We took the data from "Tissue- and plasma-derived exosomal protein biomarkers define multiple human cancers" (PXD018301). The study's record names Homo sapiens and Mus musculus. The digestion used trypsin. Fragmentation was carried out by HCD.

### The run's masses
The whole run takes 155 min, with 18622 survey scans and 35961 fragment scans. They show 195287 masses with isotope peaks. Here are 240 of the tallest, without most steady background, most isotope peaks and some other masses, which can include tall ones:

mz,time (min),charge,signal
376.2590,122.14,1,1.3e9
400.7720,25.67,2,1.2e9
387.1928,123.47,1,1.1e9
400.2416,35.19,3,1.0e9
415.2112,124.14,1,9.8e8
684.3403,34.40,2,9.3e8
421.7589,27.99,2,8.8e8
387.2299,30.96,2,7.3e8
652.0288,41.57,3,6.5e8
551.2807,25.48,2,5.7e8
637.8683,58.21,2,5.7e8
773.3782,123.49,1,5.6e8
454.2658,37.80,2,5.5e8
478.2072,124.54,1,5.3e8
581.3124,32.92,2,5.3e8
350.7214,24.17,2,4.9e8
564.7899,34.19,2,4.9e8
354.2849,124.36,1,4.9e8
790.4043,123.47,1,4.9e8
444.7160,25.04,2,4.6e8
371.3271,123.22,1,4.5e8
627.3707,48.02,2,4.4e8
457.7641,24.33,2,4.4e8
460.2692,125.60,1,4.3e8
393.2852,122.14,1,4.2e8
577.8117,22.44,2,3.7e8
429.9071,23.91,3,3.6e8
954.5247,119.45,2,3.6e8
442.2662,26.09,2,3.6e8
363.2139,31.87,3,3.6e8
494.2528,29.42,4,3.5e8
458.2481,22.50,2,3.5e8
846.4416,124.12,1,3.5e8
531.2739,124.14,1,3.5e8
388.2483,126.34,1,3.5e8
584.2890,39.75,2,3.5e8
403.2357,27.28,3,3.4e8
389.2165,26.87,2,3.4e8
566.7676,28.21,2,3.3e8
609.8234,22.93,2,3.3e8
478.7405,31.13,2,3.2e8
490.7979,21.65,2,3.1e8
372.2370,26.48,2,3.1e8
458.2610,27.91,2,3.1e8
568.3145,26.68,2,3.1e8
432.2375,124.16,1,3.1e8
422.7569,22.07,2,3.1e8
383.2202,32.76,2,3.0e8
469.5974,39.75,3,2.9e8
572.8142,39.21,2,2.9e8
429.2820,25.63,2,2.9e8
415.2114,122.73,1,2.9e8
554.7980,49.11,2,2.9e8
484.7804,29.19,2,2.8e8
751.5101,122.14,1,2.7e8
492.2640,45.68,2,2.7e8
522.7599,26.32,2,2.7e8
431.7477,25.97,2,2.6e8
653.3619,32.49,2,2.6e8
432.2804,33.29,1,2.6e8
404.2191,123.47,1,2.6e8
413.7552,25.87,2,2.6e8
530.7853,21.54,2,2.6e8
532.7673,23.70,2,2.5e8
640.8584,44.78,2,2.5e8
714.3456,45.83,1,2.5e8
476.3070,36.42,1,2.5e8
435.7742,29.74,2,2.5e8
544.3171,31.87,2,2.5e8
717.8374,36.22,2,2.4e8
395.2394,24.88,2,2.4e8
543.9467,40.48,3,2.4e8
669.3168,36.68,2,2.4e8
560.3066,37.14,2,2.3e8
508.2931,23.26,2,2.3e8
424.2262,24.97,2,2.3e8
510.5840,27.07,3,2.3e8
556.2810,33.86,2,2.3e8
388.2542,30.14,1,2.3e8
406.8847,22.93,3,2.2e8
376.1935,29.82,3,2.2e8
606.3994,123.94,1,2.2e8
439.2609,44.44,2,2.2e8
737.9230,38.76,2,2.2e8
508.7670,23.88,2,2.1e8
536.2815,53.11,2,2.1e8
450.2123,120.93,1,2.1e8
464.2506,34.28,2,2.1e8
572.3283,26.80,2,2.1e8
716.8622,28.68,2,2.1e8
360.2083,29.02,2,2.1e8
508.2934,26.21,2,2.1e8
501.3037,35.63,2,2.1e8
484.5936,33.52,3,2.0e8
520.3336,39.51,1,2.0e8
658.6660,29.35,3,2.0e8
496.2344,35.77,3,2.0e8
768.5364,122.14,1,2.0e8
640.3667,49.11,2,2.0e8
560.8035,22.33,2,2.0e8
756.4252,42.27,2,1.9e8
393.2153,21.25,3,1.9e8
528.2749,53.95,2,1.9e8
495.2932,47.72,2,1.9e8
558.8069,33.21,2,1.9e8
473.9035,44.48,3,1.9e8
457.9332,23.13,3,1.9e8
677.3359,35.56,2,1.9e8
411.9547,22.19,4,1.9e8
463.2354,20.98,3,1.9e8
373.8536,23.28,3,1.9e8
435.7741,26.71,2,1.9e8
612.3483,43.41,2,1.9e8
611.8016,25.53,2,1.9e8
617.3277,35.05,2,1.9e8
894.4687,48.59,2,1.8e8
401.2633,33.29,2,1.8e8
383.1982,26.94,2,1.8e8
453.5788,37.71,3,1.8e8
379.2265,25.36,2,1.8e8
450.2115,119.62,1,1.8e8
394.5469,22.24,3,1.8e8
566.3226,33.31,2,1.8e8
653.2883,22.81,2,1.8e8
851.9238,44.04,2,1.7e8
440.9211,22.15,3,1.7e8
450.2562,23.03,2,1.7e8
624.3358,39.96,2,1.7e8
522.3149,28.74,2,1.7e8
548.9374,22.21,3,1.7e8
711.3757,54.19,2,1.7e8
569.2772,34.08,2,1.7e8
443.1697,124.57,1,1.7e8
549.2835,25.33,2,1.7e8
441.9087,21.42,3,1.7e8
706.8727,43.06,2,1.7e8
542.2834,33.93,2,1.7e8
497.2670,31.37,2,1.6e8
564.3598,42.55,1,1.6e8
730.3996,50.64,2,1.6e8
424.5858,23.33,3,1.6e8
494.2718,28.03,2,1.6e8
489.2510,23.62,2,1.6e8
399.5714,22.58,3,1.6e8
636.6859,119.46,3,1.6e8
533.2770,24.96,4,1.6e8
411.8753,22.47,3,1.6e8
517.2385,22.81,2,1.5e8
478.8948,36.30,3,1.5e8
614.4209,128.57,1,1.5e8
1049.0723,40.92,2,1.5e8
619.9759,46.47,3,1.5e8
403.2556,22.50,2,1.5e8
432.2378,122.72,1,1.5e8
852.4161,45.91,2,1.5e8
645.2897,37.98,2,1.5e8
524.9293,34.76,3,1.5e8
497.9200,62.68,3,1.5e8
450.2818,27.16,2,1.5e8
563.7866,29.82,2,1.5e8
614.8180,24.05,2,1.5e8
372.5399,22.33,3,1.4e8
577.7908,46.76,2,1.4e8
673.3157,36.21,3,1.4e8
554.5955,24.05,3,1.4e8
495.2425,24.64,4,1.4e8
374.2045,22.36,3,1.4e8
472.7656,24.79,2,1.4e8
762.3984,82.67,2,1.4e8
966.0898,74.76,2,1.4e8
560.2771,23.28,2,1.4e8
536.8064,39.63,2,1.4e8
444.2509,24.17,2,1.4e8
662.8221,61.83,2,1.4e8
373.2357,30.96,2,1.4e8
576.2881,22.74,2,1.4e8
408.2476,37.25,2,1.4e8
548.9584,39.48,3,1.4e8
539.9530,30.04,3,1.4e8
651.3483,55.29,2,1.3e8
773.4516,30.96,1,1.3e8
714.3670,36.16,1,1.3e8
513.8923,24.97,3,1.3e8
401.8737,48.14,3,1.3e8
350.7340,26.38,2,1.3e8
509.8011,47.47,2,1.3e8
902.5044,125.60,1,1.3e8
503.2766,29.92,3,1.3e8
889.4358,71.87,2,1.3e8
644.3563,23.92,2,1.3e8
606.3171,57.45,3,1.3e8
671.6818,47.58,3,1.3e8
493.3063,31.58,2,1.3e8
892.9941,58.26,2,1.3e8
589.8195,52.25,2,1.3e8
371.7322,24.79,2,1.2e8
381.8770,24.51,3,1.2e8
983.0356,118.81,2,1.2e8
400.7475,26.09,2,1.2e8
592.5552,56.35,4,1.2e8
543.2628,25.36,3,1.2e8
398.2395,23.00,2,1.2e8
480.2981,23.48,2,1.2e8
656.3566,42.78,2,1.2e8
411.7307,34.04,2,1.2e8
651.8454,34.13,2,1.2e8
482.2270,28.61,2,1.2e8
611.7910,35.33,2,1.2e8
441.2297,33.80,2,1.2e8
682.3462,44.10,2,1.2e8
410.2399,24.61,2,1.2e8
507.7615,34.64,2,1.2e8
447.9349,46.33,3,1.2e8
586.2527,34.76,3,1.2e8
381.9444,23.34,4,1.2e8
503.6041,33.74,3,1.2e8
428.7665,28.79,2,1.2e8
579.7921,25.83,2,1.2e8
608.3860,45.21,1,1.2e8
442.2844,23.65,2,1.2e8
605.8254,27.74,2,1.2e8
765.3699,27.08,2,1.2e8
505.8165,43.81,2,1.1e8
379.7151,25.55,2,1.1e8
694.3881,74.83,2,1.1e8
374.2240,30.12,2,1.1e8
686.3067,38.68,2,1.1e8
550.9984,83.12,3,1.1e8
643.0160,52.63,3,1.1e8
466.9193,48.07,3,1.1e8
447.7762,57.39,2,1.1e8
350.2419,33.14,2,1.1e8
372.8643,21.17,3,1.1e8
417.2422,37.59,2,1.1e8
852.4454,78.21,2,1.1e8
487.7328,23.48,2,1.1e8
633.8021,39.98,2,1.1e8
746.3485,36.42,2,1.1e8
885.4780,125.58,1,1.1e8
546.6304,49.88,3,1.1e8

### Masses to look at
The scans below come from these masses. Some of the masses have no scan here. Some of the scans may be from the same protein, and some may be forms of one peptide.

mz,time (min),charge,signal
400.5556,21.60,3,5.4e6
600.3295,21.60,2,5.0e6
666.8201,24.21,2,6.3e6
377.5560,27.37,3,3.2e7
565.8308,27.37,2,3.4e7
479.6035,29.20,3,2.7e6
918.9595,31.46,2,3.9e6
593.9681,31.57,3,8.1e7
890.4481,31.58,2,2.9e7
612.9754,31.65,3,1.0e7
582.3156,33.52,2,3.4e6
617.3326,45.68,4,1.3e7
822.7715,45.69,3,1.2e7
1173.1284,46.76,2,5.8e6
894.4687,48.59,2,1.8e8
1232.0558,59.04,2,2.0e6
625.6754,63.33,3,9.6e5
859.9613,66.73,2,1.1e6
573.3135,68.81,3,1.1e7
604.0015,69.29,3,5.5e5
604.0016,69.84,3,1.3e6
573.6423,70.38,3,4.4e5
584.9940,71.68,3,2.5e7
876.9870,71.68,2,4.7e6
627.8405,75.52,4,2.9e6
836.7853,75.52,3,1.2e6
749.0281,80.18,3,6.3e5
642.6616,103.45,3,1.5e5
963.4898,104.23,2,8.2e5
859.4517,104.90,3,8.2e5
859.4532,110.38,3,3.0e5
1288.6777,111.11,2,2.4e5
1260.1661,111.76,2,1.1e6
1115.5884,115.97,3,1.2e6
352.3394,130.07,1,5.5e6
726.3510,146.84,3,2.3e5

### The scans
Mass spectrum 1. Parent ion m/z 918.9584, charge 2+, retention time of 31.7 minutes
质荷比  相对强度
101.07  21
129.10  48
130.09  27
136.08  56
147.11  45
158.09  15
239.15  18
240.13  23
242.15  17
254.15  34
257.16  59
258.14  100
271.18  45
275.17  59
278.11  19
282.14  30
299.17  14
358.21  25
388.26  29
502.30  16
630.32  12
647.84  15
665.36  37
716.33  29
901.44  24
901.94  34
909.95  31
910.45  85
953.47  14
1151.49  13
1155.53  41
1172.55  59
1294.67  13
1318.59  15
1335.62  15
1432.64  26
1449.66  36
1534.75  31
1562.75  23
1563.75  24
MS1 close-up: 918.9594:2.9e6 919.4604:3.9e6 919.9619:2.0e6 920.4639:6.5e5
Identified fragments:
y2-NH3	258.14
precursor-NH3²⁺	910.45
y2	275.17
b10	1172.55
y2-H2O	257.16
Y immonium	136.08
y1-H2O	129.10
y1	147.11
b10-NH3	1155.53
y5	665.36
b12	1449.66
a13	1534.75
precursor-H2O²⁺	909.95
y3	388.26
b12-H2O²⁺	716.33
y1-NH3	130.09
b12-NH3	1432.64
b13+i	1563.75
b13	1562.75
a1	101.07
int(YN)	278.11
b2	242.15
y4	502.30
y11²⁺	647.84
b11-NH3	1318.59
b11	1335.62
b8-NH3	953.47
y11	1294.67
Possible identities:
1. QLE[+57.0215]DGRTLSDYNIQK - very low
2. QLED[+57.0215]GRTLSDYNIQK - very low
3. [+57.0215]-QLEDGRTLSDYNIQK - very low

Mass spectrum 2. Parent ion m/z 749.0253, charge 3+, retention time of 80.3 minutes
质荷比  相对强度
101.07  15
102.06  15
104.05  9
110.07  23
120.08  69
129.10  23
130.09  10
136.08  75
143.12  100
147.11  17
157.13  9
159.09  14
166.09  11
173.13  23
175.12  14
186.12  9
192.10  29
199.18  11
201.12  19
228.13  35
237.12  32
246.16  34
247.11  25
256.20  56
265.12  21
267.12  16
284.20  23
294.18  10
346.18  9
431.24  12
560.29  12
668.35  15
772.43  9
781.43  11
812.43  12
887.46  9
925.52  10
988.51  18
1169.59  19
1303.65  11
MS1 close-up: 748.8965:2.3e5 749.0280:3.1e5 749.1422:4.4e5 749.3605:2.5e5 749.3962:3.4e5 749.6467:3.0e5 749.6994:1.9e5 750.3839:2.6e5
Identified fragments:
Y immonium	136.08
F immonium	120.08
a2	237.12
b2-H2O	247.11
H immonium	110.07
y1-H2O	129.10
int(TV-CO)	173.13
b2	265.12
int(TV)	201.12
y8	988.51
y1	147.11
E immonium	102.06
y4	560.29
y3	431.24
y11	1303.65
y1-NH3	130.09
y2	294.18
y6	772.43
b3-H2O	346.18
y7	887.46
Possible identities:
1. YTVGGSETFDSLTDLVEHFK - high

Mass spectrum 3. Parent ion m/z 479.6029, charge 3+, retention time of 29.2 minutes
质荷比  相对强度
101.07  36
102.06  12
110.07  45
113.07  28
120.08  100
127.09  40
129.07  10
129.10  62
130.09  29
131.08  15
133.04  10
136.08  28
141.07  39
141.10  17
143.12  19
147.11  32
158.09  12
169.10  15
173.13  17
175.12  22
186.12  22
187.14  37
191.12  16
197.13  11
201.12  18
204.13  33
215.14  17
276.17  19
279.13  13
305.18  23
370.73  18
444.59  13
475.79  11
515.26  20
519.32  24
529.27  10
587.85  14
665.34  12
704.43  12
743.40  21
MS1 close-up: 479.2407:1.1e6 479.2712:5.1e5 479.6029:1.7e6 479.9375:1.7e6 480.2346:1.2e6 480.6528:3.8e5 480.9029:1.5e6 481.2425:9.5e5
Identified fragments:
F immonium	120.08
y1-H2O	129.10
Q immonium	101.07
y2	204.13
y1	147.11
y1-NH3	130.09
y5	519.32
y3	305.18
y2-H2O	186.12
y4-NH3²⁺	201.12
y10-NH3²⁺	587.85
y6	704.43
y8²⁺	475.79
Possible identities:
1. GGMQIFVK[+57.0215]TLTGK - high

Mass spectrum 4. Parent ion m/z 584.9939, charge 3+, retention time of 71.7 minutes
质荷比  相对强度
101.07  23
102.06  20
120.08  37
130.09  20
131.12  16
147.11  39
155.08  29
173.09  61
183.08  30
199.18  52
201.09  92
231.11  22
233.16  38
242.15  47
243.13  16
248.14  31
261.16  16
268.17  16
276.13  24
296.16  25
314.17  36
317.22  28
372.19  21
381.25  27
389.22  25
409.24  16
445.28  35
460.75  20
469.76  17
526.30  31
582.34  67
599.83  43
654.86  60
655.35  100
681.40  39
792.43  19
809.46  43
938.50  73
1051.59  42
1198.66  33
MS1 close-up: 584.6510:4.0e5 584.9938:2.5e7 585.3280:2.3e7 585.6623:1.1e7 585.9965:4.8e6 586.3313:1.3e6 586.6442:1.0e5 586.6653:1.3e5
Identified fragments:
y11-NH3²⁺	655.35
b2	201.09
y8	938.50
y5	582.34
a2	173.09
b11²⁺	654.86
int(IQ)	242.15
y10²⁺	599.83
y7	809.46
y9	1051.59
y1	147.11
y6	681.40
int(FL-CO)	233.16
F immonium	120.08
b3	314.17
y4	445.28
y10	1198.66
int(QF-CO)	248.14
y9²⁺	526.30
b2-H2O	183.08
y3	317.22
b3-H2O	296.16
int(IQF)	389.22
int(QF)	276.13
Q immonium	101.07
a1	102.06
y1-NH3	130.09
y8-H2O²⁺	460.75
y8²⁺	469.76
b4-H2O	409.24
int(LE)	243.13
int(FL)	261.16
Possible identities:
1. EALIQFLEQVHQGIK - very high

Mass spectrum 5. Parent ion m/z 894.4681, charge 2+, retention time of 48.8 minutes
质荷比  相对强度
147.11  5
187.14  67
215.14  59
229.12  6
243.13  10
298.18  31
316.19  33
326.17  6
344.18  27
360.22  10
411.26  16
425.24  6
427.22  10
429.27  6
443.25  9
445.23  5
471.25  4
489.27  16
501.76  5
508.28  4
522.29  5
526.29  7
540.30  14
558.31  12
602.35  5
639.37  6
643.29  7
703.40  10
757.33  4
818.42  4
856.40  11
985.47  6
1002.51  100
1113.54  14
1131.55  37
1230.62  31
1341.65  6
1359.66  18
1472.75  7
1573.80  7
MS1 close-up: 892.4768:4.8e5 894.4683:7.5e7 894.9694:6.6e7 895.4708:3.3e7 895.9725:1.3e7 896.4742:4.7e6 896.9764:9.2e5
Identified fragments:
y9	1002.51
a2	187.14
b2	215.14
y10	1131.55
b3	316.19
y11	1230.62
b3-H2O	298.18
int(TLE)	344.18
y12	1359.66
b4-H2O	411.26
y4	489.27
b5-H2O	540.30
y10-H2O	1113.54
b5	558.31
y3	360.22
y6	703.40
int(LE)	243.13
int(TLEV)	443.25
y13	1472.75
int(PSDTIE)	643.29
y14	1573.80
b6-H2O	639.37
int(EV)	229.12
y12-H2O	1341.65
int(VEP)	326.17
b4	429.27
y9²⁺	501.76
y5	602.35
y1	147.11
y4-H2O	471.25
y7	818.42
Possible identities:
1. TITLEVEPSDTIENVK - very high

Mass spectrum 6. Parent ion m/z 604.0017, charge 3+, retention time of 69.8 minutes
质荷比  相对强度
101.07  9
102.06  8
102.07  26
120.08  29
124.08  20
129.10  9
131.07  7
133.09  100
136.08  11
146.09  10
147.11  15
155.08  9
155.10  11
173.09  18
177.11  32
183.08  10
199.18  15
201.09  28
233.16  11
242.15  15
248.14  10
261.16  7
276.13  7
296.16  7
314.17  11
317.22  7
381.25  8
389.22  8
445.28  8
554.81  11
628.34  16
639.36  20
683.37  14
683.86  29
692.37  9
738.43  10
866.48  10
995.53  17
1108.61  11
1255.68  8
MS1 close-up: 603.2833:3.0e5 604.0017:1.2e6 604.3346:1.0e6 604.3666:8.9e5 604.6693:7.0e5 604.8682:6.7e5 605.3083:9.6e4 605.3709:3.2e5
Against scan 4, the neutral mass is about 57.02 Da heavier. Recurring here: that scan's b2, b3, y1, y3 and y4. Shifted by that mass, divided by the ion's charge: scan 4's b11²⁺ to 683.37, y5 to 639.36, y6 to 738.43, y7 to 866.48, y8 to 995.53.
Identified fragments:
F immonium	120.08
y11-NH3²⁺	683.86
b2	201.09
y5	639.36
a2	173.09
y8	995.53
y10²⁺	628.34
y1	147.11
int(IQ)	242.15
b11²⁺	683.37
int(FL-CO)	233.16
b3	314.17
y9²⁺	554.81
y9	1108.61
int(QF-CO)	248.14
y7	866.48
b2-H2O	183.08
y6	738.43
y1-H2O	129.10
y11²⁺	692.37
Q immonium	101.07
y10	1255.68
y4	445.28
int(IQF)	389.22
a1	102.06
b3-H2O	296.16
int(QF)	276.13
int(FL)	261.16
y3	317.22
Possible identities:
1. EALIQFLEQVH[+57.0215]QGIK - high

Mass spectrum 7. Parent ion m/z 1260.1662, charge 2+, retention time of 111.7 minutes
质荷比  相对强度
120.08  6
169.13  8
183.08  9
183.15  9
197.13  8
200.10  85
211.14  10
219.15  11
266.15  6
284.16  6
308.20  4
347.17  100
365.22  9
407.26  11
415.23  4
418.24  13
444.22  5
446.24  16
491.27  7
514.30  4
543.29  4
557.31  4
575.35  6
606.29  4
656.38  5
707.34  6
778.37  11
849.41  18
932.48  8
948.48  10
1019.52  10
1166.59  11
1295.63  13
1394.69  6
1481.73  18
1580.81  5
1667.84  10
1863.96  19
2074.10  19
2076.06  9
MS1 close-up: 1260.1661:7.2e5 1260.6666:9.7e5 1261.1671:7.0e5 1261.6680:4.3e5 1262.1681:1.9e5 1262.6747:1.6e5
Identified fragments:
b3	347.17
b2	200.10
y18	1863.96
y20	2074.10
y14	1481.73
y8	849.41
b4	446.24
a4	418.24
y12	1295.63
int(VPLP)	407.26
y7	778.37
y11	1166.59
int(PL)	211.14
y16	1667.84
y9	948.48
y10	1019.52
b2-NH3	183.08
int(PL-CO)	183.15
int(VP-CO)	169.13
y18²⁺	932.48
int(VP)	197.13
y4	491.27
y6	707.34
int(PVS)	284.16
y13	1394.69
F immonium	120.08
int(PVS-H2O)	266.15
b6	656.38
y15	1580.81
b5	543.29
y5	606.29
int(PLP)	308.20
Possible identities:
1. AQFVPLPVSVSVEFAVAATDC[+57.0215]IAK - very high

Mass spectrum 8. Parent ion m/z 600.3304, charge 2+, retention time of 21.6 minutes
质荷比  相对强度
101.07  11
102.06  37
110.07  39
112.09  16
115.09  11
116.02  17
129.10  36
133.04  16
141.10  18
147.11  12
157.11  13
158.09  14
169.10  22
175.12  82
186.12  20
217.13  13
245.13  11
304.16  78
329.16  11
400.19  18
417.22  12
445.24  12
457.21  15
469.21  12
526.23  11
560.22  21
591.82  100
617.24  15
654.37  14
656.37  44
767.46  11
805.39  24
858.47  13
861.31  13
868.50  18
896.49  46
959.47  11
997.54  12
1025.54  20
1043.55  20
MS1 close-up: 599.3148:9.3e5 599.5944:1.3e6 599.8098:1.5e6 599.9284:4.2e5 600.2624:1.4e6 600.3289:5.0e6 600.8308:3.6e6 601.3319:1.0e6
Identified fragments:
precursor-NH3²⁺	591.82
y1	175.12
y2	304.16
b7	896.49
E immonium	102.06
y8	1043.55
b8	1025.54
a7	868.50
R-NH3 immonium	112.09
b5	654.37
y1-NH3	158.09
y1-H2O	157.11
a8	997.54
Q immonium	101.07
b6	767.46
Possible identities:
1. RLQQQLEER - very high

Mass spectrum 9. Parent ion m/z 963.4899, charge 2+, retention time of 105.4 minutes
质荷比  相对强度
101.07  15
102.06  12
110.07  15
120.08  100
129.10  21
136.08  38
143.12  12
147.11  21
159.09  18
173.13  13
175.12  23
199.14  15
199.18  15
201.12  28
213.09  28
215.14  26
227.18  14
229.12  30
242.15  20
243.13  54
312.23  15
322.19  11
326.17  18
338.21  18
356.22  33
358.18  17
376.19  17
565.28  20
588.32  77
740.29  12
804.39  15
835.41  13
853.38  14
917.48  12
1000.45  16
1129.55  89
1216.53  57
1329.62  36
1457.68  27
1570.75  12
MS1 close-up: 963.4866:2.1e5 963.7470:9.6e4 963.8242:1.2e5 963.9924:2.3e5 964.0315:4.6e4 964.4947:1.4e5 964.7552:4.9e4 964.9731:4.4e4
Identified fragments:
F immonium	120.08
y9	1216.53
b2	243.13
y10	1329.62
b3	356.22
int(LS)	201.12
y11	1457.68
a2	215.14
y1	175.12
int(LQ)	242.15
b3-H2O	338.21
y7	1000.45
Q immonium	101.07
int(LL-CO)	199.18
int(LL)	227.18
y6	853.38
int(LS-CO)	173.13
y12	1570.75
y5	740.29
a1	102.06
y2	322.19
Possible identities:
1. ELLLQLSEFLC[+57.0215]EEFR - very high

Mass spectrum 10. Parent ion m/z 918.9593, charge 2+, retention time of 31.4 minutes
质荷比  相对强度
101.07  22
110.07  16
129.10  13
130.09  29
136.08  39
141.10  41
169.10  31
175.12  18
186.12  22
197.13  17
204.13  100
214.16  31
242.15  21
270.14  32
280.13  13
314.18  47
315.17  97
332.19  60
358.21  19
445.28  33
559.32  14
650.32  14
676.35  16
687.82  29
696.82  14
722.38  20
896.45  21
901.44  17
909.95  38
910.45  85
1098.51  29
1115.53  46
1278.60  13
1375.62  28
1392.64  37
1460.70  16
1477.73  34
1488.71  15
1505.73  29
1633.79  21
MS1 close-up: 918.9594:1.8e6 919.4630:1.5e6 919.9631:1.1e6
Identified fragments: none made
Possible identities: not identified

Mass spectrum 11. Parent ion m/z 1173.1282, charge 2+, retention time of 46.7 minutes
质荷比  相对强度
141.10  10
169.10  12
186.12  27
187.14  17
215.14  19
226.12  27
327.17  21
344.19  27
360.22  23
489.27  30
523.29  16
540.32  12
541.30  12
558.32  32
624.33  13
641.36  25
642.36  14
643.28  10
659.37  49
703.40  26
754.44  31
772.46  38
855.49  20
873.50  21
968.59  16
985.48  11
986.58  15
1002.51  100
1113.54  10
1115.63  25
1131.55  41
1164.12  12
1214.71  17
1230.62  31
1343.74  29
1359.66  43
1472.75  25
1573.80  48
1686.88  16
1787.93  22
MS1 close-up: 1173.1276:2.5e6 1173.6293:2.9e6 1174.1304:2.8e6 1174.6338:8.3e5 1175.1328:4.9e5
Relative to scan 5, the neutral mass is about 557.32 Da heavier. Recurring here: that scan's y4, y6, y9, y10, y11, y12, y13 and y14. Moved by the same mass: that scan's b2 to 772.46 (b7 here), b3 to 873.50 (b8 here), b4 to 986.58 (b9 here), b5 to 1115.63 (b10 here).
Identified fragments:
y9	1002.51
b6	659.37
y14	1573.80
y12	1359.66
y10	1131.55
b7	772.46
b5	558.32
b7-H2O	754.44
y11	1230.62
y4	489.27
b12	1343.74
int(GK)	186.12
y6	703.40
b10	1115.63
b6-H2O	641.36
y13	1472.75
y3	360.22
y16	1787.93
b8	873.50
b8-H2O	855.49
int(LT)	215.14
int(LT-CO)	187.14
b11	1214.71
b9-H2O	968.59
y15	1686.88
b9	986.58
b5-H2O	540.32
precursor-H2O²⁺	1164.12
b5-NH3	541.30
y9-NH3	985.48
y10-H2O	1113.54
Possible identities:
1. [+57.0215]-TLTGKTITLEVEPSDTIENVK - low
2. TLTGK[+57.0215]TITLEVEPSDTIENVK - very low

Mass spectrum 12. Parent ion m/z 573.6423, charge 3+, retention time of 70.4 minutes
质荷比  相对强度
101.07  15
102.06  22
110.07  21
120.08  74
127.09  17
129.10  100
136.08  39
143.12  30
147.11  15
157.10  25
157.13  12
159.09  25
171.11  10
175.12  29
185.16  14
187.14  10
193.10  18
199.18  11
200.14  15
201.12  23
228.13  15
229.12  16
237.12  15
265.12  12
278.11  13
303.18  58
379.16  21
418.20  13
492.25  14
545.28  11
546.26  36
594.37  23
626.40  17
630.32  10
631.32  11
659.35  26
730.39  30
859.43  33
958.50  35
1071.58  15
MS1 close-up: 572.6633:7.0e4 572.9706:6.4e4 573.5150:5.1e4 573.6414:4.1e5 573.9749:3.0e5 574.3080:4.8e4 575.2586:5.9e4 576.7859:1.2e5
Identified fragments:
a2	129.10
y2	303.18
Y immonium	136.08
y4	546.26
y8	958.50
y7	859.43
y6	730.39
y1	175.12
y5	659.35
b2	157.10
int(VT)	201.12
E immonium	102.06
int(TYN)	379.16
int(VE)	229.12
int(TY-CO)	237.12
y9	1071.58
int(NI-CO)	200.14
Q immonium	101.07
int(NI)	228.13
int(TYNI)	492.25
y3	418.20
int(YN)	278.11
int(TY)	265.12
b6-H2O	630.32
Possible identities:
1. GVTYNIIVEALQN[+0.9840]QR - very high

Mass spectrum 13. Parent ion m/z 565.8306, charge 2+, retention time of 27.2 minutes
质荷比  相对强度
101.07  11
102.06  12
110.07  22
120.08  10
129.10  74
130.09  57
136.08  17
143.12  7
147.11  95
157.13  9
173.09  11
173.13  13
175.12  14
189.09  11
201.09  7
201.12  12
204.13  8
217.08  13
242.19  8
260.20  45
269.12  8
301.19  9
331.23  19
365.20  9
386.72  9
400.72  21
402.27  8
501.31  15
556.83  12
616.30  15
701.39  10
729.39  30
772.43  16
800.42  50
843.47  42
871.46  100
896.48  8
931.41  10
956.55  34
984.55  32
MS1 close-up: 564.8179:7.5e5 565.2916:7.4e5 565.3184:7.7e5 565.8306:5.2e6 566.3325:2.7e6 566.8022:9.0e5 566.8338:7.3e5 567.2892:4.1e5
Identified fragments:
b9	871.46
y1	147.11
y1-H2O	129.10
y1-NH3	130.09
b8	800.42
y2	260.20
a9	843.47
a10	956.55
b10	984.55
b7	729.39
b8²⁺	400.72
y3	331.23
a8	772.43
y10²⁺	501.31
b6	616.30
int(SL-CO)	173.13
precursor-H2O²⁺	556.83
a1	102.06
int(SL)	201.12
a7	701.39
b7²⁺	365.20
y2-H2O	242.19
y4	402.27
b2-NH3	269.12
Possible identities:
1. ERSGVSLAALK - very high

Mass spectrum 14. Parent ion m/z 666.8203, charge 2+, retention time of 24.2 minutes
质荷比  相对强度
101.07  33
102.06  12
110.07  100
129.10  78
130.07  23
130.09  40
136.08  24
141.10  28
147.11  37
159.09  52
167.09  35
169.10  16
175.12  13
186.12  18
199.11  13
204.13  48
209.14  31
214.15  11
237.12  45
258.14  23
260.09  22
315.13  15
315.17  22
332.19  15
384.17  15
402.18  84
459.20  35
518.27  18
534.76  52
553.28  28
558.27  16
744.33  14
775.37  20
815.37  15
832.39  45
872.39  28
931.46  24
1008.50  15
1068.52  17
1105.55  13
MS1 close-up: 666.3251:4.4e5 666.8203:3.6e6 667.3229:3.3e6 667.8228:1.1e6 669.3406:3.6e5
Identified fragments:
H immonium	110.07
b3	402.18
y1-H2O	129.10
y8²⁺	534.76
W immonium	159.09
a2	237.12
y6	832.39
y1-NH3	130.09
y1	147.11
Q immonium	101.07
b7	872.39
Y immonium	136.08
y7	931.46
y2-NH3	258.14
y5	775.37
y8	1068.52
b5	558.27
y6-NH3	815.37
b3-H2O	384.17
int(E[+57.0215]Q)	315.13
b6	744.33
Possible identities:
1. TYHVGE[+57.0215]QWQK - low
2. TYHVGEQWQK[+57.0215] - very low

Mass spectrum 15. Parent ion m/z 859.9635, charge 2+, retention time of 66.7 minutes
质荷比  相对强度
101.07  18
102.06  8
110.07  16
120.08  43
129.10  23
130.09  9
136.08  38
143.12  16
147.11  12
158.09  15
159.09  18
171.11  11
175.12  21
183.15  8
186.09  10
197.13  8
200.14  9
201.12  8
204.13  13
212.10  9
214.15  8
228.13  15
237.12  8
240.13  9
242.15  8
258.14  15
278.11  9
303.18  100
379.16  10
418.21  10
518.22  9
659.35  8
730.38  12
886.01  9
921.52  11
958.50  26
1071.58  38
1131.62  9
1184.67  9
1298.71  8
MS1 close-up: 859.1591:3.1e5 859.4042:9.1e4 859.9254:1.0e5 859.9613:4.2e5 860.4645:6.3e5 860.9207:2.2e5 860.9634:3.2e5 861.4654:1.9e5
The same neutral mass as scan 12, in a different charge state, but 4 min earlier. Recurring here: that scan's y1, y2, y3, y5, y6, y8 and y9.
Identified fragments:
y2	303.18
Y immonium	136.08
y9	1071.58
y8	958.50
a2	129.10
y1	175.12
Q immonium	101.07
y1-NH3	158.09
int(NI)	228.13
b3	258.14
y6	730.38
int(TYN)	379.16
y3	418.21
b3-H2O	240.13
int(YN)	278.11
b5-NH3	518.22
int(NI-CO)	200.14
y10	1184.67
int(LQ-CO)	214.15
int(LQ)	242.15
E immonium	102.06
int(VT)	201.12
y5	659.35
y11	1298.71
Possible identities:
1. GVTYNIIVEALQN[+0.9840]QR - high

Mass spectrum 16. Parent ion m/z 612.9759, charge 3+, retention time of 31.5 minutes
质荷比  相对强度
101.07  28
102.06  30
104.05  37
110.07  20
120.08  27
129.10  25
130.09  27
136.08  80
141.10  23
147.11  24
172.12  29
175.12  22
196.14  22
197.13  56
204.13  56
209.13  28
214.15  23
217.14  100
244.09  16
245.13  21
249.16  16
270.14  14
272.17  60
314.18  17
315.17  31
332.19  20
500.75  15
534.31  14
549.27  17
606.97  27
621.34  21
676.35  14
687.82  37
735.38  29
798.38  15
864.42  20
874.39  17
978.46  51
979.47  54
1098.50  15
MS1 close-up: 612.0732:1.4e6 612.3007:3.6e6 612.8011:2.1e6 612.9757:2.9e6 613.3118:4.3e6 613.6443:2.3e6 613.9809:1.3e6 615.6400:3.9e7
Identified fragments: none made
Possible identities: no peptide assigned

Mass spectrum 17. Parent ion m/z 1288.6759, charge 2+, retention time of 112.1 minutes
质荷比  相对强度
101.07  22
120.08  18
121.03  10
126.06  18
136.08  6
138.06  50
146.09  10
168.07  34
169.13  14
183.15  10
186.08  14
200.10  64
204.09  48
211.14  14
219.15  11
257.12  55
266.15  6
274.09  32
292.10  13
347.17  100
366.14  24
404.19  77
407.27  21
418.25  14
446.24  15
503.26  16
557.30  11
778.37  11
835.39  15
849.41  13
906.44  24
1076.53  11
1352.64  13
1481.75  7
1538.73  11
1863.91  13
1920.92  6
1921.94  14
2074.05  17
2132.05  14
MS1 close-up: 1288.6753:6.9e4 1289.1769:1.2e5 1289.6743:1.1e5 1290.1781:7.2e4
Identified fragments:
b3	347.17
b2	200.10
y8	906.44
Q immonium	101.07
int(VPLP)	407.27
F immonium	120.08
b4	446.24
y7	835.39
a4	418.25
y12	1352.64
y14	1538.73
y10	1076.53
Possible identities:
1. AQFVPLPVSVSVEFAVAATD[+57.0215]C[+57.0215]IAK - very low

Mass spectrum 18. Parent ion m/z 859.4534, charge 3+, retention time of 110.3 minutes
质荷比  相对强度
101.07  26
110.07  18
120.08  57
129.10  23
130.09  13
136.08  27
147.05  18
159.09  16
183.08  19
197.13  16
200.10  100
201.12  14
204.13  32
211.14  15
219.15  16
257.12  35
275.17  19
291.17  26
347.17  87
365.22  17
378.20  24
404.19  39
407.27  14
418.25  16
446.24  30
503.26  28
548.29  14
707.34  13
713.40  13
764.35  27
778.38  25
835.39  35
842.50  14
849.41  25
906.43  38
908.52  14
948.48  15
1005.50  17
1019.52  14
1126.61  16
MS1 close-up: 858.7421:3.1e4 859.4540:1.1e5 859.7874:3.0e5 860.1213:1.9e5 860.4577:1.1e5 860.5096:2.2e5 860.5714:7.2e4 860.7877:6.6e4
Identified fragments: none made
Possible identities: no peptide assigned

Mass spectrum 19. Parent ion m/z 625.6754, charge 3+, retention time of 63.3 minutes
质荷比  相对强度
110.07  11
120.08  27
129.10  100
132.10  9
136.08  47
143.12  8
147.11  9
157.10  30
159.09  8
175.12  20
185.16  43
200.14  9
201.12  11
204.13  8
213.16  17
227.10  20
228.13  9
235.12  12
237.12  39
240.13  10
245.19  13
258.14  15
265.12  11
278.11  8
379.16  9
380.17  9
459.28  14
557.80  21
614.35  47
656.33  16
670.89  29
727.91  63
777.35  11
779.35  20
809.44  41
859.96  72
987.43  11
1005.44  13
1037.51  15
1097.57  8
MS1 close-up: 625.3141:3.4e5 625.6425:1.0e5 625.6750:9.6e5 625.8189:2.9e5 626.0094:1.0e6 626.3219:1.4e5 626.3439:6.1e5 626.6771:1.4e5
Relative to scan 15, this peptide measures about 156.09 Da heavier. Recurring here: scan 15's b3 and y1. Moved by the same mass: scan 15's y2 to 459.28 (y3 here).
Identified fragments:
a2	129.10
y14²⁺	859.96
y12²⁺	727.91
Y immonium	136.08
int(IV-CO)	185.16
y13²⁺	809.44
int(TY-CO)	237.12
b2	157.10
y11²⁺	670.89
y9²⁺	557.80
y1	175.12
int(IV)	213.16
b3	258.14
y3	459.28
int(TY)	265.12
int(VT)	201.12
b3-H2O	240.13
int(TYN)	379.16
int(NI-CO)	200.14
int(NI)	228.13
int(YN)	278.11
y9-NH3	1097.57
Possible identities:
1. GVTYNIIVEALQN[+0.9840]QRR - high

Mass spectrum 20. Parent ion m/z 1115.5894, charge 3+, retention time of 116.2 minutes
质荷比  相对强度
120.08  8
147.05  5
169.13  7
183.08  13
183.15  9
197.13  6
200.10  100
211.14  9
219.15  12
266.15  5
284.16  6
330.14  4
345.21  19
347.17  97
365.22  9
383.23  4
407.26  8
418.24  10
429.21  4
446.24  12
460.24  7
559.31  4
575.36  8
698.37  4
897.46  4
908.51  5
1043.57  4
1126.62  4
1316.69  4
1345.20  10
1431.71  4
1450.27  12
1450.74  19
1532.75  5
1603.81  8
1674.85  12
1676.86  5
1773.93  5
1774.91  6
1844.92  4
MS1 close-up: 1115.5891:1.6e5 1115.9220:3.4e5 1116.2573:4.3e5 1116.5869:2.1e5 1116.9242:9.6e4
Identified fragments:
b2	200.10
b3	347.17
y3	345.21
b2-NH3	183.08
b4	446.24
y27²⁺	1450.27
y15	1674.85
a4	418.24
y25²⁺	1345.20
int(PL-CO)	183.15
int(PL)	211.14
F immonium	120.08
int(VPLP)	407.26
y14	1603.81
y4	460.24
int(VP-CO)	169.13
int(VP)	197.13
int(PVS)	284.16
int(PVS-H2O)	266.15
y16	1773.93
y13	1532.75
y9	1043.57
b3-NH3	330.14
y11	1316.69
y12	1431.71
y17	1844.92
int(PVSV)	383.23
y5	559.31
b4-NH3	429.21
Possible identities:
1. AQFVPLPVSVSVEFAVAATDC[+57.0215]IAK[+57.0215]EVVDPTK - low
2. AQFVPLPVSVSVEFAVAATDC[+57.0215]IAKE[+57.0215]VVDPTK - very low

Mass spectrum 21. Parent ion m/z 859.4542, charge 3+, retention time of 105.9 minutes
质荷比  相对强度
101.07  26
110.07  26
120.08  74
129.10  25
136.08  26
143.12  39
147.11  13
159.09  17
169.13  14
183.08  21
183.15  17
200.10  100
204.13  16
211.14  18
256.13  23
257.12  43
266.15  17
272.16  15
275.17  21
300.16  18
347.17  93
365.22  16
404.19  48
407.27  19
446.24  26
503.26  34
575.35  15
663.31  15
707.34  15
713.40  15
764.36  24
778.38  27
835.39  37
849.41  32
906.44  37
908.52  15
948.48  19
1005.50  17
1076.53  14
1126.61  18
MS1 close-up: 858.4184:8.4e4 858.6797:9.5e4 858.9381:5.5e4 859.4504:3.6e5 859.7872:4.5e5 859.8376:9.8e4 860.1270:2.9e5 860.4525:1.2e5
Identified fragments:
b2	200.10
b3	347.17
F immonium	120.08
y8	906.44
y7	835.39
y9²⁺	503.26
Q immonium	101.07
b4	446.24
y6	764.36
y2	275.17
b2-NH3	183.08
int(VPLP)	407.27
int(PL)	211.14
y9	1005.50
int(PL-CO)	183.15
y1	204.13
y5	663.31
y10	1076.53
Possible identities:
1. AQFVPLPVSVSVEFAVAATDC[+57.0215]IAK[+57.0215] - very low
2. AQFVPLPVSVSVEFAVAATD[+57.0215]C[+57.0215]IAK - very low

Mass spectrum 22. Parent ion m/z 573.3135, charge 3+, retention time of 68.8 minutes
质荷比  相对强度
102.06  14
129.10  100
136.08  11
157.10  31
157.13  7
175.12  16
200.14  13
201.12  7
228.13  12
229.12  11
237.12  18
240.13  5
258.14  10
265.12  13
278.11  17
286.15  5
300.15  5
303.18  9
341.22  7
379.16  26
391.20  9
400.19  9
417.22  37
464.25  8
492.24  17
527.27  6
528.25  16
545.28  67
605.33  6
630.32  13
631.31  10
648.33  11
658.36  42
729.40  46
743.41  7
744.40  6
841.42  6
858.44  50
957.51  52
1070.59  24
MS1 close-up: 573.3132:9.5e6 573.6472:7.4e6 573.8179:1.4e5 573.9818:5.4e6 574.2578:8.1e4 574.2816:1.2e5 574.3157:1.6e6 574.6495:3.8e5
Compared with scan 12, the neutral mass is about 0.99 Da lighter. The peaks in common include scan 12's b2, y1 and y2. Shifted by that mass: that scan's y3 to 417.22, y4 to 545.28, y5 to 658.36, y6 to 729.40, y7 to 858.44.
Identified fragments:
a2	129.10
y4	545.28
y8	957.51
y7	858.44
y6	729.40
y5	658.36
y3	417.22
b2	157.10
int(TYN)	379.16
y9	1070.59
int(TY-CO)	237.12
int(YN)	278.11
int(TYNI)	492.24
y1	175.12
y4-NH3	528.25
E immonium	102.06
b6-H2O	630.32
int(TY)	265.12
int(NI-CO)	200.14
int(NI)	228.13
int(VE)	229.12
b6	648.33
Y immonium	136.08
b6-NH3	631.31
b3	258.14
y3-NH3	400.19
int(YNI)	391.20
y2	303.18
int(NII)	341.22
b7-H2O	743.41
int(VT)	201.12
y7-NH3	841.42
y4-H2O	527.27
int(VEA)	300.15
b3-H2O	240.13
y2-NH3	286.15
Possible identities:
1. GVTYNIIVEALQNQR - very high

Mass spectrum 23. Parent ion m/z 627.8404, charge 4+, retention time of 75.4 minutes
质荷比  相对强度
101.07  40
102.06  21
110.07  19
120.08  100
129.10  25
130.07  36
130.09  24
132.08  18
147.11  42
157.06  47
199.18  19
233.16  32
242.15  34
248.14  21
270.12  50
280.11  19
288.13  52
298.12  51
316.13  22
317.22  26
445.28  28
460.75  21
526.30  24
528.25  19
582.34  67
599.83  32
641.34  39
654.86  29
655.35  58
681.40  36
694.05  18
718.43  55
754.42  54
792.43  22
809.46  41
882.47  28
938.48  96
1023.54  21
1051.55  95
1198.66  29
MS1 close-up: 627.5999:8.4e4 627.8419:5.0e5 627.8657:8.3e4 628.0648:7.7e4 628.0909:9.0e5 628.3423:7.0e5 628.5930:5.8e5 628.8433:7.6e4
Compared with scan 6, the neutral mass is about 698.35 Da heavier. Shared peaks include that scan's y1, y3 and y4.
Identified fragments:
F immonium	120.08
y5	582.34
y11-NH3²⁺	655.35
a2	288.13
b2-H2O	298.12
y1	147.11
y7	809.46
Q immonium	101.07
y6	681.40
int(IQ)	242.15
y10²⁺	599.83
y11-H2O²⁺	654.86
y10	1198.66
y4	445.28
y3	317.22
y1-H2O	129.10
y9²⁺	526.30
y1-NH3	130.09
b2	316.13
y7-NH3	792.43
b17-H2O²⁺	1023.54
y8-H2O²⁺	460.75
a1	102.06
H immonium	110.07
y18³⁺	694.05
Possible identities:
1. EWLGNREALIQFLEQVHQGIK - very high

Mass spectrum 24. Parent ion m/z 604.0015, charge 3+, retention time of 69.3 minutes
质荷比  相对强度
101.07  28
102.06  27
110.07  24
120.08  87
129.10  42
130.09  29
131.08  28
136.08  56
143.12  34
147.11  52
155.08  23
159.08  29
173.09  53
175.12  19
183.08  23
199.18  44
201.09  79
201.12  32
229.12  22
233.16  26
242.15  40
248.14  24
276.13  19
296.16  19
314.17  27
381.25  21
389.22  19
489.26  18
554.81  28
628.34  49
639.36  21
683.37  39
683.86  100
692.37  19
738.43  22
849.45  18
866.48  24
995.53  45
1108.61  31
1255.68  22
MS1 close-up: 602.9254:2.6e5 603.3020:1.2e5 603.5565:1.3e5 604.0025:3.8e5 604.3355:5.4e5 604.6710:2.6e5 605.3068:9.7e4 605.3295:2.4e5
The same precursor as scan 6. Recurring here: that scan's y6, y7, y8, y9, y9²⁺, y10, y10²⁺ and y11²⁺.
Identified fragments:
y11-NH3²⁺	683.86
F immonium	120.08
b2	201.09
a2	173.09
y1	147.11
y10²⁺	628.34
y8	995.53
y1-H2O	129.10
int(IQ)	242.15
b11²⁺	683.37
y9	1108.61
y1-NH3	130.09
Q immonium	101.07
y9²⁺	554.81
a1	102.06
b3	314.17
int(QF-CO)	248.14
y7	866.48
H immonium	110.07
b2-H2O	183.08
y10	1255.68
y6	738.43
y5	639.36
int(IQF)	389.22
y11²⁺	692.37
b3-H2O	296.16
int(QF)	276.13
y7-NH3	849.45
y8-H2O²⁺	489.26
Possible identities:
1. EALIQFLEQVH[+57.0215]QGIK - moderate

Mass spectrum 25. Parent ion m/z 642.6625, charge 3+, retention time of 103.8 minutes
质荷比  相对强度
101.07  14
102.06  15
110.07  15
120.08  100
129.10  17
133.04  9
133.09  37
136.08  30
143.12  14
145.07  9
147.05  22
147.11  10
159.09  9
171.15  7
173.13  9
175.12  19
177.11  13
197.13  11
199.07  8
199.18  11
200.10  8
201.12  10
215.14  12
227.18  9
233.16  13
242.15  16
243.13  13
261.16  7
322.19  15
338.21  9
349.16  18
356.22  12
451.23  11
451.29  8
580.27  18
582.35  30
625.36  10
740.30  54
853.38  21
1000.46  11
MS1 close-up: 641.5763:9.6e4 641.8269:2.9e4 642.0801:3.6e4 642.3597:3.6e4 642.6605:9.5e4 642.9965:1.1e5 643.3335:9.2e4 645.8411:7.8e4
The same neutral mass as scan 9, in a different charge state, but 2 min earlier. The peaks in common include that scan's b2, b3, y1, y2, y5, y6 and y7.
Identified fragments:
F immonium	120.08
y5	740.30
y6	853.38
y1	175.12
y4	580.27
int(LQ)	242.15
y2	322.19
a1	102.06
Q immonium	101.07
int(FL-CO)	233.16
b2	243.13
a2	215.14
b3	356.22
y3	451.23
y7	1000.46
int(LL-CO)	199.18
int(LS)	201.12
int(LS-CO)	173.13
C(cam) immonium	133.04
b3-H2O	338.21
int(LL)	227.18
b4-H2O	451.29
int(FL)	261.16
Possible identities:
1. ELLLQLSEFLC[+57.0215]EEFR - very high

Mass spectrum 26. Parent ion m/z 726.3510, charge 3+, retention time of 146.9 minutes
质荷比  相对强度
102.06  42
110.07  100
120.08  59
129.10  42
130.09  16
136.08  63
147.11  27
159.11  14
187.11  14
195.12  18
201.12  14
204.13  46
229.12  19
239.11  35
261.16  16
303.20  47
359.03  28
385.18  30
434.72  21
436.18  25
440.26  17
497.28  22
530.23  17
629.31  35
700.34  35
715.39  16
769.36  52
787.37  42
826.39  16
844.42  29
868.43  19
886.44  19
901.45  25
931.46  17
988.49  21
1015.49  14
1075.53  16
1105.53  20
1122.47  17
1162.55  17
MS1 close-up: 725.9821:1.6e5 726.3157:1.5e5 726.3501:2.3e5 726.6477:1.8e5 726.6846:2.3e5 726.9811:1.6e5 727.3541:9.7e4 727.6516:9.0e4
Identified fragments:
H immonium	110.07
F immonium	120.08
b8-H2O	769.36
y3	303.20
y2	204.13
E immonium	102.06
y1-H2O	129.10
b8	787.37
b2	239.11
b7	700.34
b6	629.31
b8-H2O²⁺	385.18
y7	844.42
y1	147.11
y8	901.45
y4	497.28
y9	988.49
b9-H2O²⁺	434.72
b9	886.44
b9-H2O	868.43
int(VE)	229.12
b5	530.23
y11	1162.55
y6	715.39
y10	1075.53
y1-NH3	130.09
y2-NH3	187.11
int(VE-CO)	201.12
b10	1015.49
Possible identities:
1. HTFSGVASVESSSGEAFH[+57.0215]VGK - moderate

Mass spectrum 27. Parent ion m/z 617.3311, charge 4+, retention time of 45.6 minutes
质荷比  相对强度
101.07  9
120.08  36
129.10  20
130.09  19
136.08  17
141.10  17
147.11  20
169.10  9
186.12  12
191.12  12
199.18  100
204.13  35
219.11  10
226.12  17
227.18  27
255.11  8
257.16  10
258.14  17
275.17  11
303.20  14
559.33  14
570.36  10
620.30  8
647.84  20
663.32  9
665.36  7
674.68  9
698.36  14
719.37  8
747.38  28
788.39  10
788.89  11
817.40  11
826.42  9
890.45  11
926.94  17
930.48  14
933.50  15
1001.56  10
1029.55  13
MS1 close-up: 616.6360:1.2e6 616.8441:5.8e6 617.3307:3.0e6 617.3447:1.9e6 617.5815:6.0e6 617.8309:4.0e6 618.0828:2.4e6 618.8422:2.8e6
Identified fragments:
a2	199.18
F immonium	120.08
y19³⁺	747.38
b2	227.18
y1-H2O	129.10
y11²⁺	647.84
y1	147.11
y1-NH3	130.09
Y immonium	136.08
y2-NH3	258.14
y18³⁺	698.36
int(FA-CO)	191.12
y15²⁺	890.45
y2	275.17
y2-H2O	257.16
int(FA)	219.11
y14²⁺	826.42
y17³⁺	674.68
Q immonium	101.07
y5	665.36
Possible identities:
1. LIFAGK[+57.0215]QLEDGRTLSDYNIQK - very low
2. [+57.0215]-LIFAGKQLEDGRTLSDYNIQK - very low

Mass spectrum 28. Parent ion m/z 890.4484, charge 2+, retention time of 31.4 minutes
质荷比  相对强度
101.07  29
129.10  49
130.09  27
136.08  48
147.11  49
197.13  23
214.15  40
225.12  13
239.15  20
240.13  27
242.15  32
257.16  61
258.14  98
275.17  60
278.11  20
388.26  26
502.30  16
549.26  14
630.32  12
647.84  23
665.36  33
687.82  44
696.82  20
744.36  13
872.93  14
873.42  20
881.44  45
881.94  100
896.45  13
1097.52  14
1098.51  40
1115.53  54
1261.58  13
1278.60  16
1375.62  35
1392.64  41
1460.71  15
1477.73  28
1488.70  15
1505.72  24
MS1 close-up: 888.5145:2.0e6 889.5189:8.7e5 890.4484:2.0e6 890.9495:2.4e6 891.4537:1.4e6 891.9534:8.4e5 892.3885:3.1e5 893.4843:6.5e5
Identified fragments:
precursor-NH3²⁺	881.94
y2-NH3	258.14
y2-H2O	257.16
y2	275.17
b10	1115.53
y1-H2O	129.10
y1	147.11
Y immonium	136.08
precursor-H2O²⁺	881.44
b12-H2O²⁺	687.82
b12	1392.64
a2	214.15
b10-NH3	1098.51
b12-NH3	1375.62
y5	665.36
b2	242.15
a1	101.07
a13	1477.73
y1-NH3	130.09
y3	388.26
b13	1505.72
y11²⁺	647.84
int(YN)	278.11
b12²⁺	696.82
b11	1278.60
y4	502.30
b13-NH3	1488.70
b10-H2O	1097.52
b10-H2O²⁺	549.26
b2-NH3	225.12
b11-NH3	1261.58
b8-NH3	896.45
b13-H2O²⁺	744.36
Possible identities:
1. QLEDGRTLSDYNIQK - very high

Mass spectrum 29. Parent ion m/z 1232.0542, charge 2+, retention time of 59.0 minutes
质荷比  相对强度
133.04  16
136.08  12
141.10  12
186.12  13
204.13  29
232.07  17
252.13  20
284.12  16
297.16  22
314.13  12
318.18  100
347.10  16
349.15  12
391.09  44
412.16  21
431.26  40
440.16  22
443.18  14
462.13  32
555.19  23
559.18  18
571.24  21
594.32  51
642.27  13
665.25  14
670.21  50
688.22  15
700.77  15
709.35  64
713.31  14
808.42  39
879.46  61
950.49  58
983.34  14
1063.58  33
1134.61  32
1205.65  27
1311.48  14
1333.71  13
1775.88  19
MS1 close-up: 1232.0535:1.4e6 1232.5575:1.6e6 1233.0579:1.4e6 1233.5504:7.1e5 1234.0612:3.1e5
Identified fragments: none made
Possible identities: unidentified

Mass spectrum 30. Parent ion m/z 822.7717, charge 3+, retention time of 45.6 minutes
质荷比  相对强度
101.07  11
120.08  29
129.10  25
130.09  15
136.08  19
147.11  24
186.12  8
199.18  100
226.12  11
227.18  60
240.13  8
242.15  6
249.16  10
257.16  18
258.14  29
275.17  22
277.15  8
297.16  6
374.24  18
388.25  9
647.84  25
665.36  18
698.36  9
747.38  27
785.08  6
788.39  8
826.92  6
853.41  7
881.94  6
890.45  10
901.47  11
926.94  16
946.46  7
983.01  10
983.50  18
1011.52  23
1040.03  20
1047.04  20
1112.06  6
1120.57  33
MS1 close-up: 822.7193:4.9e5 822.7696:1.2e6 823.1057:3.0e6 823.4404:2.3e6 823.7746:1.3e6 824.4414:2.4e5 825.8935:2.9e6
Against scan 28, the neutral mass is about 686.41 Da heavier. Shared peaks include that scan's y1, y2, y3, y5 and y11²⁺. Shifted by that mass, divided by the ion's charge: scan 28's b12²⁺ to 1040.03 (b18²⁺ here).
Identified fragments:
a2	199.18
b2	227.18
y19²⁺	1120.57
y2-NH3	258.14
F immonium	120.08
y19³⁺	747.38
y11²⁺	647.84
y1-H2O	129.10
y1	147.11
y17²⁺	1011.52
y2	275.17
y18²⁺	1047.04
b18²⁺	1040.03
Y immonium	136.08
b3	374.24
y2-H2O	257.16
y5	665.36
y1-NH3	130.09
b16²⁺	901.47
Q immonium	101.07
b17²⁺	983.01
y15²⁺	890.45
y18³⁺	698.36
y3	388.25
y20³⁺	785.08
y15-NH3²⁺	881.94
int(QL)	242.15
y19-NH3²⁺	1112.06
Possible identities:
1. LIFAGK[+57.0215]QLEDGRTLSDYNIQK - moderate

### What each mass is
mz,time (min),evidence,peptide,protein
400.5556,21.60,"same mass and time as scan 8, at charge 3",RLQQQLEER,Trip10
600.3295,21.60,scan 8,RLQQQLEER,Trip10
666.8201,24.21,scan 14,TYHVGE[+57.0215]QWQK (only a guess),"Fn1, if the peptide is right"
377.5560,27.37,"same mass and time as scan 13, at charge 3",ERSGVSLAALK,H1-2 (or a close relative)
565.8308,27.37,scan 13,ERSGVSLAALK,H1-2 (or a close relative)
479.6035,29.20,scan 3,GGMQIFVK[+57.0215]TLTGK,Ubc (or a close relative)
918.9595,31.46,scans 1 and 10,QLE[+57.0215]DGRTLSDYNIQK (only a guess),"Ubc (or a close relative), if the peptide is right"
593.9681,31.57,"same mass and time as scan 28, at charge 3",QLEDGRTLSDYNIQK,Ubc (or a close relative)
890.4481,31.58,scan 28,QLEDGRTLSDYNIQK,Ubc (or a close relative)
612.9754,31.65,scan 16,unknown,-
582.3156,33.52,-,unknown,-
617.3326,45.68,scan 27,LIFAGK[+57.0215]QLEDGRTLSDYNIQK (only a guess),"Ubc (or a close relative), if the peptide is right"
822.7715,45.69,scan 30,LIFAGK[+57.0215]QLEDGRTLSDYNIQK (uncertain),"Ubc (or a close relative), if the peptide is right"
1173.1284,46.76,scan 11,[+57.0215]-TLTGKTITLEVEPSDTIENVK (uncertain),"Ubc (or a close relative), if the peptide is right"
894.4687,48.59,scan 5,TITLEVEPSDTIENVK,Ubc (or a close relative)
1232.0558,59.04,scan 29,unknown,-
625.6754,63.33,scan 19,GVTYNIIVEALQN[+0.9840]QRR,Fn1
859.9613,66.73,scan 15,GVTYNIIVEALQN[+0.9840]QR,Fn1
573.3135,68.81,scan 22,GVTYNIIVEALQNQR,Fn1
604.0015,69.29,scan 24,EALIQFLEQVH[+57.0215]QGIK (uncertain),"Cpn1, if the peptide is right"
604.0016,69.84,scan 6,EALIQFLEQVH[+57.0215]QGIK,Cpn1
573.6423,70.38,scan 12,GVTYNIIVEALQN[+0.9840]QR,Fn1
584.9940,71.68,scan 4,EALIQFLEQVHQGIK,Cpn1
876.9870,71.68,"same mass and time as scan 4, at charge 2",EALIQFLEQVHQGIK,Cpn1
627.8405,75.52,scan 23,EWLGNREALIQFLEQVHQGIK,Cpn1
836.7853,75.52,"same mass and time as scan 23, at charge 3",EWLGNREALIQFLEQVHQGIK,Cpn1
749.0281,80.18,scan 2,YTVGGSETFDSLTDLVEHFK,Ptpn6
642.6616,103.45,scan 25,ELLLQLSEFLC[+57.0215]EEFR,Cpn1
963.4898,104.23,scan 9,ELLLQLSEFLC[+57.0215]EEFR,Cpn1
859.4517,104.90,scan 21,AQFVPLPVSVSVEFAVAATDC[+57.0215]IAK[+57.0215] (only a guess),"AHSG of Bos taurus, a contaminant, if the peptide is right"
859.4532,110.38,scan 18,unknown,-
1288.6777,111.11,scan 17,AQFVPLPVSVSVEFAVAATD[+57.0215]C[+57.0215]IAK (only a guess),"AHSG of Bos taurus, a contaminant, if the peptide is right"
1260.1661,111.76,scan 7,AQFVPLPVSVSVEFAVAATDC[+57.0215]IAK,"AHSG of Bos taurus, a contaminant"
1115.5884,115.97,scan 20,AQFVPLPVSVSVEFAVAATDC[+57.0215]IAK[+57.0215]EVVDPTK (only a guess),"AHSG of Bos taurus, a contaminant, if the peptide is right"
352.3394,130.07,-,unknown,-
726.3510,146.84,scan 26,HTFSGVASVESSSGEAFH[+57.0215]VGK (uncertain),"AHSG of Bos taurus, a contaminant, if the peptide is right"

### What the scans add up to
- Scans 3, 5 and 28: 3 peptides of Polyubiquitin-C (Ubc, P0CG50). These scans cover residues 12-27, 49-63 and 75-87 of its 734 residues. Each could also come from a close relative. Scans 1, 11, 27 and 30 may belong here too.
- Scans 4, 6, 9, 23 and 25: 3 peptides of Carboxypeptidase N catalytic chain (Cpn1, Q9JJN5). These scans cover residues 94-108 and 323-343 of its 457 residues. Scan 24 may belong here too.
- Scans 12, 15, 19 and 22: 2 peptides of Fibronectin (Fn1, P11276). These scans cover residues 2255-2270 of its 2477 residues. Scan 14 may belong here too.